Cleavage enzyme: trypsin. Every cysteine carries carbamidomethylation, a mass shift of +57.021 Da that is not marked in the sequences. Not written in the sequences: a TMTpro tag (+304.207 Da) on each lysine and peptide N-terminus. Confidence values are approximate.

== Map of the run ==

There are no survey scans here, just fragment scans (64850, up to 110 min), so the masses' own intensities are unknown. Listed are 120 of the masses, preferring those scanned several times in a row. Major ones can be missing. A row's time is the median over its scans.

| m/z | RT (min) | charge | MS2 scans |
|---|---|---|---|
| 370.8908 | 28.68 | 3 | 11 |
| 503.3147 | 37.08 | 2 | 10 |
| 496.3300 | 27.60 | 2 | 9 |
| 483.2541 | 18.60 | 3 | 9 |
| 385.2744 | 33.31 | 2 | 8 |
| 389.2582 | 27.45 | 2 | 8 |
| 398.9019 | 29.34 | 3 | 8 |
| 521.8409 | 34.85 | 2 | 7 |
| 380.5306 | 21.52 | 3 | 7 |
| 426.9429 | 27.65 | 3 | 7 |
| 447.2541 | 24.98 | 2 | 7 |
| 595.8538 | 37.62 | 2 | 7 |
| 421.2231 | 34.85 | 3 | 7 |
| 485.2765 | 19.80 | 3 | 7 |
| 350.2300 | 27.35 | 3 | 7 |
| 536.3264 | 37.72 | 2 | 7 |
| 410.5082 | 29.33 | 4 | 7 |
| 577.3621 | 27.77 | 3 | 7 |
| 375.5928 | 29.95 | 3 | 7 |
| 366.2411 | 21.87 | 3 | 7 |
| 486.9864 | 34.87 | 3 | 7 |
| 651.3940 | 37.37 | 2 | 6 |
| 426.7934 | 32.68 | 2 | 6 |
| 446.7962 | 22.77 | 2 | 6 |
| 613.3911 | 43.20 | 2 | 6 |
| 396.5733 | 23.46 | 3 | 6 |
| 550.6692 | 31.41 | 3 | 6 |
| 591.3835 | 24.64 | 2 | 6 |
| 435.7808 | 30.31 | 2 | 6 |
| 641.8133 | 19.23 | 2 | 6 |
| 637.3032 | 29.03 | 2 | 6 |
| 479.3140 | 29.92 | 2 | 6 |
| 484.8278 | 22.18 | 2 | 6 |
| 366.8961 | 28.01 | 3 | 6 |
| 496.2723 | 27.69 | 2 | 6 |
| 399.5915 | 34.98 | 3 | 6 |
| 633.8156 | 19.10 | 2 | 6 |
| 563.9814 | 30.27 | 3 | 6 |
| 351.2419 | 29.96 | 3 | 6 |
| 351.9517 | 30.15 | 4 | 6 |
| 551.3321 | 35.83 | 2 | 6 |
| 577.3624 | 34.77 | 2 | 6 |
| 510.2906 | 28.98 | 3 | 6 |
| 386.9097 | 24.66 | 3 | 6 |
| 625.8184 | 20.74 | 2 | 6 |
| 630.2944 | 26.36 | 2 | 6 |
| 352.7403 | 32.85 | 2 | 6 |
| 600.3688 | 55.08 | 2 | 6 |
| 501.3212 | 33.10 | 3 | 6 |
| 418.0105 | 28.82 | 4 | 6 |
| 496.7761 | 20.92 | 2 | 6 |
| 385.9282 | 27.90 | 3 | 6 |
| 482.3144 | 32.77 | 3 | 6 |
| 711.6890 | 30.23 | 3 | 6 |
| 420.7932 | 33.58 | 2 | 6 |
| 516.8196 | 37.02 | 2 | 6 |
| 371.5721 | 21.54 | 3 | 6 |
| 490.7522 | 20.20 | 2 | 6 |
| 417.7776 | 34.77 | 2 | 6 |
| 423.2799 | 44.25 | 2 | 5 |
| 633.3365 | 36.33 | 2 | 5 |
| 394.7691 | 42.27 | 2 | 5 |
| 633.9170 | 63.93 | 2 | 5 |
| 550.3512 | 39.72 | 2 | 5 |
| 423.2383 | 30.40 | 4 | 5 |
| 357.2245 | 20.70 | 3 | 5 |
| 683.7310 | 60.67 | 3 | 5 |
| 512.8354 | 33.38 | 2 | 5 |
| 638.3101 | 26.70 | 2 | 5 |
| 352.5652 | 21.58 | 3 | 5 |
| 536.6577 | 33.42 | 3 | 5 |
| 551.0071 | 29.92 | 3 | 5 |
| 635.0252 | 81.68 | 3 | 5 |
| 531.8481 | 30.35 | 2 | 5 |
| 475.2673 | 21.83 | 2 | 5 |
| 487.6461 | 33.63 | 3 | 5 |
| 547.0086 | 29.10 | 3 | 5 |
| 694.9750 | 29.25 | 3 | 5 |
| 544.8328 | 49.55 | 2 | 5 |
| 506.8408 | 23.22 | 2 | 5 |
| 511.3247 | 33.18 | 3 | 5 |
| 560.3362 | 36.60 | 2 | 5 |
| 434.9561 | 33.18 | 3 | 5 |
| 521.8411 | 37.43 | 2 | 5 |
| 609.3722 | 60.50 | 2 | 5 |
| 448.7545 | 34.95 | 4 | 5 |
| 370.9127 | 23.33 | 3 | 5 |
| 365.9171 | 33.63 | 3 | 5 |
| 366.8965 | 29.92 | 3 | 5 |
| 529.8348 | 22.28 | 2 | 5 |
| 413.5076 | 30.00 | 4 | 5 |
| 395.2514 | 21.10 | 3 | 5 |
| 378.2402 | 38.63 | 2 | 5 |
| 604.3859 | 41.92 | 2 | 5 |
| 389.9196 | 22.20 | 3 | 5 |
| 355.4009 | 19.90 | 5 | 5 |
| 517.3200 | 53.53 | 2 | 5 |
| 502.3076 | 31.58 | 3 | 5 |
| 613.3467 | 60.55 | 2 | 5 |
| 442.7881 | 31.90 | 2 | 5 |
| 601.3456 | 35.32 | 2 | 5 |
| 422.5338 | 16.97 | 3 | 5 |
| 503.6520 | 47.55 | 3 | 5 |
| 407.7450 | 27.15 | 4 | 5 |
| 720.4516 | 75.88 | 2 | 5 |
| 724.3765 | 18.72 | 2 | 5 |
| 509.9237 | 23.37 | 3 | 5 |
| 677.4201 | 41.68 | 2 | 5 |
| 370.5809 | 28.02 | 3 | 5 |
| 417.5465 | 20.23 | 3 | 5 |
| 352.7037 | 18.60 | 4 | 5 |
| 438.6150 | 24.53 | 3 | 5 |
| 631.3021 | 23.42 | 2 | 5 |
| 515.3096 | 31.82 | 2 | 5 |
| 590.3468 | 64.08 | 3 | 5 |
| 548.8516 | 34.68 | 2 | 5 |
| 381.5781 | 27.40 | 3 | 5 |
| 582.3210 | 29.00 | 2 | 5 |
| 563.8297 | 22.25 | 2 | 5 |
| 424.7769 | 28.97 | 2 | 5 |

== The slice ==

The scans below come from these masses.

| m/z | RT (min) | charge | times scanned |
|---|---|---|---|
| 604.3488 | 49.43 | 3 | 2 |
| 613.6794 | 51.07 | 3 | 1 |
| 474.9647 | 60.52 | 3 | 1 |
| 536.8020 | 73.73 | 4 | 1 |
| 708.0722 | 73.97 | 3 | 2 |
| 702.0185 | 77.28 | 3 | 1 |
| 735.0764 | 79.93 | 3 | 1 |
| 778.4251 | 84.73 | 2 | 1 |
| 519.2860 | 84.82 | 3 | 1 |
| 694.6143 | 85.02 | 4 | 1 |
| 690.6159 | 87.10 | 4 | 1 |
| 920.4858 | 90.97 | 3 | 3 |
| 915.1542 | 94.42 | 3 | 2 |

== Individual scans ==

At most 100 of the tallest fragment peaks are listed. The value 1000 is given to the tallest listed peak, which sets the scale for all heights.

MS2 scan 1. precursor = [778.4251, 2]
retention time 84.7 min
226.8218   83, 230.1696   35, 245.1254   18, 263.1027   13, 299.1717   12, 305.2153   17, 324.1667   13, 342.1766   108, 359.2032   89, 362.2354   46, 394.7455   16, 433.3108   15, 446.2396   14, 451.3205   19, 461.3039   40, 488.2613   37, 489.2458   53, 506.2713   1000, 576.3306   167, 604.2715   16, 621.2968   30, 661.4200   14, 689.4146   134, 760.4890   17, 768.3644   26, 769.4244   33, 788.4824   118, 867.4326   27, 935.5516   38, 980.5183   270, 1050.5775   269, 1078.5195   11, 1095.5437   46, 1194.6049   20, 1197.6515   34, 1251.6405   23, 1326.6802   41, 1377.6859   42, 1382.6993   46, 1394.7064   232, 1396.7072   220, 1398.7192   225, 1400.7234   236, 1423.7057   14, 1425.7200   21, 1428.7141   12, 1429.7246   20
Likeliest peptide: GVDLVFDFPSR
Confidence in the match: 99%
Matched peaks: y2-NH3 = 245.1254, internal FD = 263.1027, tag ion = 305.2153, y3-NH3 = 342.1766, y3 = 359.2032, b1 = 362.2354, a2 = 433.3108, b2 = 461.3039, y4-H2O = 488.2613, y4-NH3 = 489.2458, y4 = 506.2713, b3 = 576.3306, y5-NH3 = 604.2715, y5 = 621.2968, a4 = 661.4200, b4 = 689.4146, a5 = 760.4890, y6 = 768.3644, prec-H2O^2+ = 769.4244, b5 = 788.4824, y7 = 867.4326, b6 = 935.5516, y8 = 980.5183, b7 = 1050.5775, y9-NH3 = 1078.5195, y9 = 1095.5437, y10 = 1194.6049, b8 = 1197.6515

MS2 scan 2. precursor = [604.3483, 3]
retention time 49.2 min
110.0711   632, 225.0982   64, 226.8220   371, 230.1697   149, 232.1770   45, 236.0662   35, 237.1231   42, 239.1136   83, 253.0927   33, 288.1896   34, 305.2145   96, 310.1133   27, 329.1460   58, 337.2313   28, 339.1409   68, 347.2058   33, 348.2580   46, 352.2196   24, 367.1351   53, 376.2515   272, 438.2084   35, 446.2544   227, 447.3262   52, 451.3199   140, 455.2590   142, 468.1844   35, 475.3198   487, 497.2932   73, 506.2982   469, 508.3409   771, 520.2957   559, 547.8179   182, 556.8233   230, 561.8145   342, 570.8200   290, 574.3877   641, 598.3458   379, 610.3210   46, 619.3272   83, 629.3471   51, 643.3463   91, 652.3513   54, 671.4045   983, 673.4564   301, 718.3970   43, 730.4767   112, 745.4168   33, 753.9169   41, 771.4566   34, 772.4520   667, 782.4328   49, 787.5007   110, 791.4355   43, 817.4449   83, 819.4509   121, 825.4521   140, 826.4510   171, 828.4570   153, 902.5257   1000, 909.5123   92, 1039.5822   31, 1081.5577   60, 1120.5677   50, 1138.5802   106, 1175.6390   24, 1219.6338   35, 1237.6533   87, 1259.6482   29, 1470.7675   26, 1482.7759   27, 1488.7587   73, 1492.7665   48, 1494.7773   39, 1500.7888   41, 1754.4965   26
Likeliest peptide: AVVVGGDHTYGK
Confidence in the match: 99%
Matched peaks: H immonium = 110.0711, internal DH-CO = 225.0982, internal HT = 239.1136, internal DH = 253.0927, tag ion = 305.2145, internal GDH = 310.1133, internal VGGD = 329.1460, a1 = 348.2580, internal GGDH = 367.1351, b1 = 376.2515, y5-H2O^2+ = 446.2544, a2 = 447.3262, y1 = 451.3199, y5^2+ = 455.2590, b2 = 475.3198, y2 = 508.3409, b8^2+ = 520.2957, b9-H2O^2+ = 561.8145, b9^2+ = 570.8200, b3 = 574.3877, prec-H2O^3+ = 598.3458, y9-H2O^2+ = 610.3210, y9^2+ = 619.3272, b10-H2O^2+ = 643.3463, b10^2+ = 652.3513, y3 = 671.4045, b4 = 673.4564, y11^2+ = 718.3970, b5 = 730.4767, y4 = 772.4520, b6 = 787.5007, b7 = 902.5257, y5 = 909.5123, b8 = 1039.5822, y7 = 1081.5577, y8-H2O = 1120.5677, y8 = 1138.5802, y9-H2O = 1219.6338, y9 = 1237.6533

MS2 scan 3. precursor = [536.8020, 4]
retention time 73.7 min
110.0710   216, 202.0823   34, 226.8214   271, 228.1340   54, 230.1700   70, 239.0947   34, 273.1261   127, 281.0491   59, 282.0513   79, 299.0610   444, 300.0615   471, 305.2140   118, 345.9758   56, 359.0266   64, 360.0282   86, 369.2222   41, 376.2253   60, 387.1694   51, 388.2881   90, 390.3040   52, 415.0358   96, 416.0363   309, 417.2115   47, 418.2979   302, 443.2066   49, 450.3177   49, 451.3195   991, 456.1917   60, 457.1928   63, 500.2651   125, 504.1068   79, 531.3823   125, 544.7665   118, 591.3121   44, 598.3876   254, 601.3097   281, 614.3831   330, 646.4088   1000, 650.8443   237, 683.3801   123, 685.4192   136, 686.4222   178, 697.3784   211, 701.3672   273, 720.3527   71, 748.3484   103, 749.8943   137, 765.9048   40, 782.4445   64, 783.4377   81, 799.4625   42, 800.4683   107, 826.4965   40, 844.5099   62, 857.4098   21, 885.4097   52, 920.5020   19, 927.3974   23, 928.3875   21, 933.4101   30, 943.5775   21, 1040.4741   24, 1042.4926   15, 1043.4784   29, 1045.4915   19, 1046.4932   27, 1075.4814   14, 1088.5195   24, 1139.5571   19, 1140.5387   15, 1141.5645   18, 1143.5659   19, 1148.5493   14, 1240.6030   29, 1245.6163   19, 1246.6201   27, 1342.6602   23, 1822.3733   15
Likeliest peptide: LLDPTVIGEEHYK, carrying a sodium ion in place of a proton (+21.982 Da) at an undetermined site
Confidence in the match: 90%
Matched peaks: H immonium = 110.0710, tag ion = 305.2140, y3^2+ = 376.2253, a1 = 390.3040, b1 = 418.2979, y1 = 451.3195, y10^3+ = 500.2651, b2 = 531.3823, y6^2+ = 544.7665, y7^2+ = 601.3097, y2 = 614.3831, b3 = 646.4088, y8^2+ = 650.8443, y9^2+ = 701.3672, y10^2+ = 749.8943, b11^2+ = 765.9048, b5-H2O = 826.4965, b5 = 844.5099, b6 = 943.5775, y6 = 1088.5195

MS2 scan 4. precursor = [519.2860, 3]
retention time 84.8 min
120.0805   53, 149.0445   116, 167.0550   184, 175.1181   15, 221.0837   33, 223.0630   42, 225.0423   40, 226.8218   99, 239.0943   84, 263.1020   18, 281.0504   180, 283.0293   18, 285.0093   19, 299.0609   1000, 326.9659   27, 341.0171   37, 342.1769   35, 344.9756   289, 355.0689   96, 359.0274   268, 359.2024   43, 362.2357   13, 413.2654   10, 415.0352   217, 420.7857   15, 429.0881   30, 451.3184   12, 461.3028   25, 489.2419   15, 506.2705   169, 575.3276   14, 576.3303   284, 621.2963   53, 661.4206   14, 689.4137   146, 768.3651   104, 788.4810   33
Same neutral mass as scan 1, in a different charge state and at about the same time. Shared peaks include that scan's b2, b3, b4, b5, y3, y4, y5 and y6.
Likeliest peptide: GVDLVFDFPSR
Confidence in the match: 99%
Matched peaks: F immonium = 120.0805, y1 = 175.1181, y3-NH3 = 342.1769, y3 = 359.2024, b1 = 362.2357, b2 = 461.3028, y4-NH3 = 489.2419, y4 = 506.2705, b3 = 576.3303, y5 = 621.2963, a4 = 661.4206, b4 = 689.4137, y6 = 768.3651, b5 = 788.4810

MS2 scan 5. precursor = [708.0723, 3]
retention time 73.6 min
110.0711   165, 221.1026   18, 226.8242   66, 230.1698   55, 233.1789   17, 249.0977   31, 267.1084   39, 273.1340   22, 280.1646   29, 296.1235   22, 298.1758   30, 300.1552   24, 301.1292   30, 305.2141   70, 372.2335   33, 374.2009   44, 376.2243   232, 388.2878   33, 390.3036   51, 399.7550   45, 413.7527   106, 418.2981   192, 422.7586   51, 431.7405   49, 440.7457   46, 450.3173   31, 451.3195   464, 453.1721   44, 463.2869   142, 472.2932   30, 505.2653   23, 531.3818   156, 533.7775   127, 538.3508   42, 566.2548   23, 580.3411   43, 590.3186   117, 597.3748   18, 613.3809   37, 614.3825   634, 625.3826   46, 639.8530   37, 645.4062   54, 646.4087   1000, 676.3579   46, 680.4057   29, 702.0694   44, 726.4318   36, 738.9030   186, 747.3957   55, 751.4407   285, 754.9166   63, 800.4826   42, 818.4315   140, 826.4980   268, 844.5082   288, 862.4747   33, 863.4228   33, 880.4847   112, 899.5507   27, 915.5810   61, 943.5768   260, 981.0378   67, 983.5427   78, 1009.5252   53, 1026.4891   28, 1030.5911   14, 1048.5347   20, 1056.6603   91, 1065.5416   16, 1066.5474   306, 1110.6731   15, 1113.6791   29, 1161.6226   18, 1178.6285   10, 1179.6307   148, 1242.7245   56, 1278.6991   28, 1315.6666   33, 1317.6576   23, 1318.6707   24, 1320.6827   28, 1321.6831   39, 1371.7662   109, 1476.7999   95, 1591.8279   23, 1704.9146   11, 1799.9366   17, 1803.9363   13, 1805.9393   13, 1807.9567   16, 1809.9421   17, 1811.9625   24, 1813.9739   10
Compared with scan 3, the neutral mass is about 21.98 Da lighter. Shared peaks include that scan's b1, b2, b3, b5, b6, y1, y2 and y3^2+. Moved by the same mass, divided by the ion's charge: that scan's b11^2+ to 754.9166, y6 to 1066.5474, y6^2+ to 533.7775, y7^2+ to 590.3186, y8^2+ to 639.8530.
Likeliest peptide: LLDPTVIGEEHYK
Confidence in the match: 99%
Matched peaks: H immonium = 110.0711, internal EH-H2O = 249.0977, internal EH = 267.1084, internal HY-CO = 273.1340, internal PTV-H2O = 280.1646, internal PTV = 298.1758, internal IGE = 300.1552, internal HY = 301.1292, tag ion = 305.2141, y3^2+ = 376.2243, a1 = 390.3036, b1 = 418.2981, y4-H2O^2+ = 431.7405, y4^2+ = 440.7457, y1 = 451.3195, internal GEEH = 453.1721, y5^2+ = 505.2653, b2 = 531.3818, y6^2+ = 533.7775, y7^2+ = 590.3186, y2 = 614.3825, y8^2+ = 639.8530, b3 = 646.4087, prec-H2O^3+ = 702.0694, y10^2+ = 738.9030, y3 = 751.4407, b11^2+ = 754.9166, b5-H2O = 826.4980, b5 = 844.5082, y4-H2O = 862.4747, y4 = 880.4847, a6 = 915.5810, b6 = 943.5768, y5 = 1009.5252, y6-H2O = 1048.5347, b7 = 1056.6603, y6 = 1066.5474, b8 = 1113.6791, y7-H2O = 1161.6226, y7 = 1179.6307, b9 = 1242.7245, y8 = 1278.6991, b10 = 1371.7662, y10 = 1476.7999, y11 = 1591.8279, y12 = 1704.9146

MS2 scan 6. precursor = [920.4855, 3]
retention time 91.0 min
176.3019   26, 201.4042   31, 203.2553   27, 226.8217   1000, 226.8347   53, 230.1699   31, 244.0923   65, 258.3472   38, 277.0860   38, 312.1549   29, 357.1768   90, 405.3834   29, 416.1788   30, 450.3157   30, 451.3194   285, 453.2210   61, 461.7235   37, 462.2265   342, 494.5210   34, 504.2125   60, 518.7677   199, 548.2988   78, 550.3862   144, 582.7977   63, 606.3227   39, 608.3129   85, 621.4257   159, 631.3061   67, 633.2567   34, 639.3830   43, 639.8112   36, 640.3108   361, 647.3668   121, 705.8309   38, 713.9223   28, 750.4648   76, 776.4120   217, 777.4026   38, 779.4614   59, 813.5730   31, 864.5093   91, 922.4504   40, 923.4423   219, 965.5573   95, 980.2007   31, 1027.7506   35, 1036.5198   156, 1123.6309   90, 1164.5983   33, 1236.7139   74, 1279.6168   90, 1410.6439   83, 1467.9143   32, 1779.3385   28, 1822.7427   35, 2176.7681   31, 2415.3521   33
Likeliest peptide: AGDVEM(ox)LQDMILSATNEAVK
Confidence in the match: 99%
Matched peaks: internal LQD = 357.1768, internal ATNE = 416.1788, y1 = 451.3194, internal M(ox)LQD = 504.2125, b3 = 548.2988, y2 = 550.3862, y3 = 621.4257, b4 = 647.3668, y4 = 750.4648, b5 = 776.4120, y5 = 864.5093, b6 = 923.4423, y6 = 965.5573, b7 = 1036.5198, y8 = 1123.6309, b8 = 1164.5983, y9 = 1236.7139, b9 = 1279.6168, b10 = 1410.6439

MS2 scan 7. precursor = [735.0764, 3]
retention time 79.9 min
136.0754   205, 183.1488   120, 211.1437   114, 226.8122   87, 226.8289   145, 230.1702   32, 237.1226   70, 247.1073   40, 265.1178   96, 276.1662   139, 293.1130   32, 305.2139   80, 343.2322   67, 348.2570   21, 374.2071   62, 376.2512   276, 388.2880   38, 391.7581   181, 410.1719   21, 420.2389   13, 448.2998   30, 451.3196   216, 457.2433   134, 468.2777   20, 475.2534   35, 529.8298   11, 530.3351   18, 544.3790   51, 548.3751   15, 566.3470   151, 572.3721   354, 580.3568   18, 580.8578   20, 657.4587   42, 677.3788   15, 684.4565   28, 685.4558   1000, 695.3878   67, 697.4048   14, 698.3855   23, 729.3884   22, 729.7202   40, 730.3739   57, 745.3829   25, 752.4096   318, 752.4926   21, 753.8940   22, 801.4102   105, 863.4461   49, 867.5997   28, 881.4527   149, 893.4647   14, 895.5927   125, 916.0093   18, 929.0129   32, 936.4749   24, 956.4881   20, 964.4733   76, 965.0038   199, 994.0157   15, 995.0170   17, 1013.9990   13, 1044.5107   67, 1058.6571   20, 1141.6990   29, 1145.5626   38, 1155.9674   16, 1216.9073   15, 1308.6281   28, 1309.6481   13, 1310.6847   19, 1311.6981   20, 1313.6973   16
Likeliest peptide: APVLPIYTYEGEDK
Confidence in the match: 99%
Matched peaks: Y immonium = 136.0754, internal LP-CO = 183.1488, internal LP = 211.1437, internal YT-CO = 237.1226, internal YT-H2O = 247.1073, internal YT = 265.1178, internal YE = 293.1130, tag ion = 305.2139, a1 = 348.2570, internal PIY = 374.2071, b1 = 376.2512, y1 = 451.3196, internal PIYT = 475.2534, a3 = 544.3790, y2 = 566.3470, b3 = 572.3721, a4 = 657.4587, y3-H2O = 677.3788, b4 = 685.4558, y3 = 695.3878, y4 = 752.4096, y5-H2O = 863.4461, a6 = 867.5997, y5 = 881.4527, b6 = 895.5927, y6 = 1044.5107, b7 = 1058.6571, b8-H2O = 1141.6990, y7 = 1145.5626, y8 = 1308.6281

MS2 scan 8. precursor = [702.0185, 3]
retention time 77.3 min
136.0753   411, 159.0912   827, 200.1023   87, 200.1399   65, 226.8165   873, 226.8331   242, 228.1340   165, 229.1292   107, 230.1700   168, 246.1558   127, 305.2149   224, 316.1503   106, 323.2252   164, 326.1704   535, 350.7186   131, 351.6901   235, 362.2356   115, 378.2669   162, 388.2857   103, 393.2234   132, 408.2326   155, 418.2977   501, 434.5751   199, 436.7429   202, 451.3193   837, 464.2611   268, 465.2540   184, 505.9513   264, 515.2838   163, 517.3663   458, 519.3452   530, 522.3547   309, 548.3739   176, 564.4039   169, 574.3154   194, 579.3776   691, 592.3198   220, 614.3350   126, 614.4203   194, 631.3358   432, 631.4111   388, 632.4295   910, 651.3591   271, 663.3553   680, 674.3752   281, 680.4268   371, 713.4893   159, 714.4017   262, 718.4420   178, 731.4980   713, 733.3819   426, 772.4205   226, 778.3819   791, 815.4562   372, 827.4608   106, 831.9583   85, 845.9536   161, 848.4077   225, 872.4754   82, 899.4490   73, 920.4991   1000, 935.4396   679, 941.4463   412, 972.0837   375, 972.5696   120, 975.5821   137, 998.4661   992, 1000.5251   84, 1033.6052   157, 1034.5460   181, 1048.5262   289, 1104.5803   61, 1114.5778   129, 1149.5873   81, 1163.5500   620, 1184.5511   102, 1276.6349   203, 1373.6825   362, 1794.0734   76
Likeliest peptide: LVNSSDWGYDAQAFAR
Confidence in the match: 99%
Matched peaks: Y immonium = 136.0753, W immonium = 159.0912, y2-NH3 = 229.1292, y2 = 246.1558, tag ion = 305.2149, y3 = 393.2234, b1 = 418.2977, y4 = 464.2611, b2 = 517.3663, y5 = 592.3198, b3 = 631.4111, y6 = 663.3553, b4 = 718.4420, y7 = 778.3819, b6 = 920.4991, y8 = 941.4463, y9 = 998.4661, y10 = 1184.5511
Likely interfering peptide: GPDGALGGANLGTSDLLYM(ox)TGAK [z=4] - y1 = 451.3193, y2 = 522.3547, b3 = 574.3154, y3 = 579.3776, b4 = 631.3358, y4 = 680.4268, b6 = 815.4562, y5 = 827.4608, b7 = 872.4754, b10 = 1114.5778

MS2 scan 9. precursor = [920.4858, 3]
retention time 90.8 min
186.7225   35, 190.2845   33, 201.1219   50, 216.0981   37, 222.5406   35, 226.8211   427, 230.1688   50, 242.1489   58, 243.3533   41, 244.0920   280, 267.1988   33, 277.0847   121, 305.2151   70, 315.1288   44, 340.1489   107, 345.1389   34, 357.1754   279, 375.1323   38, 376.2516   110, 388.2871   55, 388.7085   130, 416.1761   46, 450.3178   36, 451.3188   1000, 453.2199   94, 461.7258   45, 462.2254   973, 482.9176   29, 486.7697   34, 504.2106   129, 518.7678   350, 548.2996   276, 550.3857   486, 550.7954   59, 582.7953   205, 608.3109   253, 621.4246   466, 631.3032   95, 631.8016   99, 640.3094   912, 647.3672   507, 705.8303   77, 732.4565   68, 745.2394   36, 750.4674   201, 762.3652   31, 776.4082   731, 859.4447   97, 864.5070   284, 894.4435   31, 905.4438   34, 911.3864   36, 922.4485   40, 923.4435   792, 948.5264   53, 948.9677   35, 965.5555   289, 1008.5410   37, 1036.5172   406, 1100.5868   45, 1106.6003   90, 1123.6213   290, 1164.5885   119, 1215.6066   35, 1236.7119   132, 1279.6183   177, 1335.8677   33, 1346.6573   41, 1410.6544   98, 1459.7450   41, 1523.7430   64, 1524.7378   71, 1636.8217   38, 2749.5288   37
Same precursor as scan 6 and at about the same time. Recurring here: scan 6's y1, y2, y3, y4, y5, y6, y8 and y9.
Likeliest peptide: AGDVEM(ox)LQDMILSATNEAVK
Confidence in the match: 99%
Matched peaks: internal LS = 201.1219, internal TN = 216.0981, internal LQ = 242.1489, internal QD = 244.0920, internal EM(ox) = 277.0847, tag ion = 305.2151, internal NEA = 315.1288, internal TNE = 345.1389, internal LQD = 357.1754, internal QDM = 375.1323, b1 = 376.2516, internal ATNE = 416.1761, y1 = 451.3188, internal M(ox)LQD = 504.2106, b3 = 548.2996, y2 = 550.3857, y3 = 621.4246, b4 = 647.3672, y4-H2O = 732.4565, y4 = 750.4674, b5 = 776.4082, b6-CH4SO = 859.4447, y5 = 864.5070, b6-H2O = 905.4438, b6 = 923.4435, y6-NH3 = 948.5264, y6 = 965.5555, b7 = 1036.5172, b8-CH4SO = 1100.5868, y8 = 1123.6213, b8 = 1164.5885, y9 = 1236.7119, b9 = 1279.6183, b10-CH4SO = 1346.6573, b10 = 1410.6544, b11-CH4SO = 1459.7450, b11 = 1523.7430, b11 isotope = 1524.7378, b12 = 1636.8217

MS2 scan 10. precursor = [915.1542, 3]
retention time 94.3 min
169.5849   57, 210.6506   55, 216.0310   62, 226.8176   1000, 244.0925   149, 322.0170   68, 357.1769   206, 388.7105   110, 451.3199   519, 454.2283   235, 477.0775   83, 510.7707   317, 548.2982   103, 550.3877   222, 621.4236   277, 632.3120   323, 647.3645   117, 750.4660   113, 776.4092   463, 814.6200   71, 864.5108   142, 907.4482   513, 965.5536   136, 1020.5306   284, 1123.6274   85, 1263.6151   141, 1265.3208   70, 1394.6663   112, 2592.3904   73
Against scan 6, the neutral mass is about 15.99 Da lighter. Shared peaks include scan 6's b5, y1, y2, y3, y4, y5, y6 and y8. Moved by the same mass: that scan's b6 to 907.4482, b7 to 1020.5306, b9 to 1263.6151, b10 to 1394.6663.
Likeliest peptide: AGDVEMLQDMILSATNEAVK
Confidence in the match: 99%
Matched peaks: internal QD = 244.0925, internal LQD = 357.1769, y1 = 451.3199, b3 = 548.2982, y2 = 550.3877, y3 = 621.4236, b4 = 647.3645, y4 = 750.4660, b5 = 776.4092, y5 = 864.5108, b6 = 907.4482, y6 = 965.5536, b7 = 1020.5306, y8 = 1123.6274, b9 = 1263.6151, b10 = 1394.6663

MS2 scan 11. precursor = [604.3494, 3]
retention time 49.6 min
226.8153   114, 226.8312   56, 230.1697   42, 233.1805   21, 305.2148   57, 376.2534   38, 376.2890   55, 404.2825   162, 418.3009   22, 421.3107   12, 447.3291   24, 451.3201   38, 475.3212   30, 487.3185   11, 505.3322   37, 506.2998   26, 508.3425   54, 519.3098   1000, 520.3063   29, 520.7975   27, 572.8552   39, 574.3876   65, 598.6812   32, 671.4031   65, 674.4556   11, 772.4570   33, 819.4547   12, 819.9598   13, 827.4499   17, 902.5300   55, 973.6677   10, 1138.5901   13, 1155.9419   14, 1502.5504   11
The same precursor as scan 2 and at about the same time. Recurring here: scan 2's b3, b7, b8^2+, y1, y2, y3, y4 and y8.
Likeliest peptide: AVVVGGDHTYGK
Confidence in the match: 99%
Matched peaks: tag ion = 305.2148, b1 = 376.2534, a2 = 447.3291, y1 = 451.3201, b2 = 475.3212, y2 = 508.3425, b8^2+ = 520.3063, b3 = 574.3876, prec-NH3^3+ = 598.6812, y3 = 671.4031, y4 = 772.4570, b7 = 902.5300, y8 = 1138.5901

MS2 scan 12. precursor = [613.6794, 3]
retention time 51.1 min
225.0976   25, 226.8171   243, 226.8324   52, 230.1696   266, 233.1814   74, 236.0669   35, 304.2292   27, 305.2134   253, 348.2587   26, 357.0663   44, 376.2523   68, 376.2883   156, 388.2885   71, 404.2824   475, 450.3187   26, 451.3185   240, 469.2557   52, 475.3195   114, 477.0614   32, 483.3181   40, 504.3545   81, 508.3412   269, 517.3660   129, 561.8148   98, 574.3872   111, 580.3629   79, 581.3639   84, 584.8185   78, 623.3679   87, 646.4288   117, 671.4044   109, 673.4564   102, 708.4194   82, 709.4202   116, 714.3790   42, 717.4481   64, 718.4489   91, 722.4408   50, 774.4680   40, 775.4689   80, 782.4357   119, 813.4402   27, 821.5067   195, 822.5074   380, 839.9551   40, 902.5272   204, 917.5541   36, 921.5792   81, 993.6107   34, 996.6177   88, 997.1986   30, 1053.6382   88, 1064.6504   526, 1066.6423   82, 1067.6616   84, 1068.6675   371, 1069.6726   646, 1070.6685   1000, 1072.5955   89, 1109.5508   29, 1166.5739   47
Against scan 11, this peptide measures about 27.99 Da heavier. Recurring here: that scan's b1, b2, b3, b7, y1, y2 and y3. Shifted by that mass: that scan's y8 to 1166.5739.
Likeliest peptide: AVVVGGDHT(fo)YGK
Confidence in the match: 90%
Matched peaks: tag ion = 305.2134, a1 = 348.2587, b1 = 376.2523, y1 = 451.3185, y5^2+ = 469.2557, b2 = 475.3195, y2 = 508.3412, b3 = 574.3872, b9^2+ = 584.8185, y3 = 671.4044, b4 = 673.4564, y4-H2O = 782.4357, b7 = 902.5272, y7 = 1109.5508, y8 = 1166.5739

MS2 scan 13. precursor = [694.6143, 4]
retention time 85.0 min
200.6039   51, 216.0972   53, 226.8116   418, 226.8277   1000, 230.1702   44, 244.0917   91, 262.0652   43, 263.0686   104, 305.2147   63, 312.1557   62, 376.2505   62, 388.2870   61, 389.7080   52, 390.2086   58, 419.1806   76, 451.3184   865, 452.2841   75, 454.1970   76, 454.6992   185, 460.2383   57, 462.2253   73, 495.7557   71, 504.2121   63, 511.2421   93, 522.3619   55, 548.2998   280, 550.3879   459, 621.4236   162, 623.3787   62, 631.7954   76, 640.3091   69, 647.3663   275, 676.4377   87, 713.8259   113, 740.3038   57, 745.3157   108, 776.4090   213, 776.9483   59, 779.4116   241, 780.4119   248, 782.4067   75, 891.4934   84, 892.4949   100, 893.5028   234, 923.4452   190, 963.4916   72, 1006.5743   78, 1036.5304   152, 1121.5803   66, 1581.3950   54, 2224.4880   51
Compared with scan 9, this peptide measures about 15.99 Da heavier. Recurring here: scan 9's b3, b4, b5, b6, b7, y1, y2 and y3.
Likeliest peptide: AGDVEM(ox)LQDM(ox)ILSATNEAVK
Confidence in the match: 90%
Matched peaks: tag ion = 305.2147, b1 = 376.2505, y1 = 451.3184, internal M(ox)LQD = 504.2121, b3 = 548.2998, y2 = 550.3879, y3 = 621.4236, b4 = 647.3663, b5 = 776.4090, b6 = 923.4452, b7 = 1036.5304

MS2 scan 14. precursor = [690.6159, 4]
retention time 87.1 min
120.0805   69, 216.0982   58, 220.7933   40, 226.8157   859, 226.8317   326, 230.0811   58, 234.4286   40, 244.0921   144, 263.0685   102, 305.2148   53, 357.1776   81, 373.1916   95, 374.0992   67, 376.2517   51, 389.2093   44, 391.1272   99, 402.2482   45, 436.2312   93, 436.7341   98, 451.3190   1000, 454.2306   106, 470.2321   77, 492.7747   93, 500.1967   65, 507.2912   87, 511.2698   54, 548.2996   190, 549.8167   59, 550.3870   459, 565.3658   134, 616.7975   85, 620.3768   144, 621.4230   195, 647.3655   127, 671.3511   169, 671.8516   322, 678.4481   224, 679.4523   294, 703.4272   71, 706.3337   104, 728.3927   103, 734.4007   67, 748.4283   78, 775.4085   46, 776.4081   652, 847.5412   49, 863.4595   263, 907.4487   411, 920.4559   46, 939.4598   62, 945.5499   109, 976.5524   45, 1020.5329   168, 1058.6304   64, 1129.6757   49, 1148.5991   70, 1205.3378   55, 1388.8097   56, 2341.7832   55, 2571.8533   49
Same neutral mass as scan 6, at another charge, but 4 min earlier. A modification may sit on another residue here, which would move the fragments between the two sites. Recurring here: that scan's b3, b4, b5, y1, y2 and y3.
Likeliest peptide: AGDVEMLQDM(ox)ILSATNEAVK
Confidence in the match: 99%
Matched peaks: tag ion = 305.2148, internal LQD = 357.1776, internal MLQ = 373.1916, b1 = 376.2517, internal QDM(ox) = 391.1272, y1 = 451.3190, b3 = 548.2996, y2 = 550.3870, y3 = 621.4230, b4 = 647.3655, b5 = 776.4081, b6 = 907.4487, b7 = 1020.5329, b8 = 1148.5991

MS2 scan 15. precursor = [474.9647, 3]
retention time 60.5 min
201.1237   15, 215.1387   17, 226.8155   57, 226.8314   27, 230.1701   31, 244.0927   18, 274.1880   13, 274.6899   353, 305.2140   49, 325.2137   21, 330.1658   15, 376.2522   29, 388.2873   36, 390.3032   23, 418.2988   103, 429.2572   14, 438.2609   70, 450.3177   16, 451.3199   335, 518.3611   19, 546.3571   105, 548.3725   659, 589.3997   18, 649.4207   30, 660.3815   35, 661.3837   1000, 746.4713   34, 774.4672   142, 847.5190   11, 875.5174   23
Likeliest peptide: LGADITPK
Confidence in the match: 99%
Matched peaks: internal IT = 215.1387, internal GAD = 244.0927, y2^2+ = 274.6899, tag ion = 305.2140, y3^2+ = 325.2137, internal DIT = 330.1658, a1 = 390.3032, b1 = 418.2988, y1 = 451.3199, a3 = 518.3611, b3 = 546.3571, y2 = 548.3725, y3 = 649.4207, b4 = 661.3837, a5 = 746.4713, b5 = 774.4672, a6 = 847.5190, b6 = 875.5174

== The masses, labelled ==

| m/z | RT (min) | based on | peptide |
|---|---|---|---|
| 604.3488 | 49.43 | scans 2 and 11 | AVVVGGDHTYGK |
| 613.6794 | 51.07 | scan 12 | AVVVGGDHT(fo)YGK |
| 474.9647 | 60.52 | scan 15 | LGADITPK |
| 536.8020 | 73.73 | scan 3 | LLDPTVIGEEHYK + a sodium ion in place of a proton (+21.982 Da) (site open) |
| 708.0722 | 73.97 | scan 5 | LLDPTVIGEEHYK |
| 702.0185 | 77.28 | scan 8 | LVNSSDWGYDAQAFAR |
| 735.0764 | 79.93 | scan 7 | APVLPIYTYEGEDK |
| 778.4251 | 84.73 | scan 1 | GVDLVFDFPSR |
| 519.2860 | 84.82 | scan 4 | GVDLVFDFPSR |
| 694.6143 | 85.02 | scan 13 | AGDVEM(ox)LQDM(ox)ILSATNEAVK |
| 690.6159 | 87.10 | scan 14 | AGDVEMLQDM(ox)ILSATNEAVK |
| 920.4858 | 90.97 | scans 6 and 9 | AGDVEM(ox)LQDMILSATNEAVK |
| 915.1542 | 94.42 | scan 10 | AGDVEMLQDMILSATNEAVK |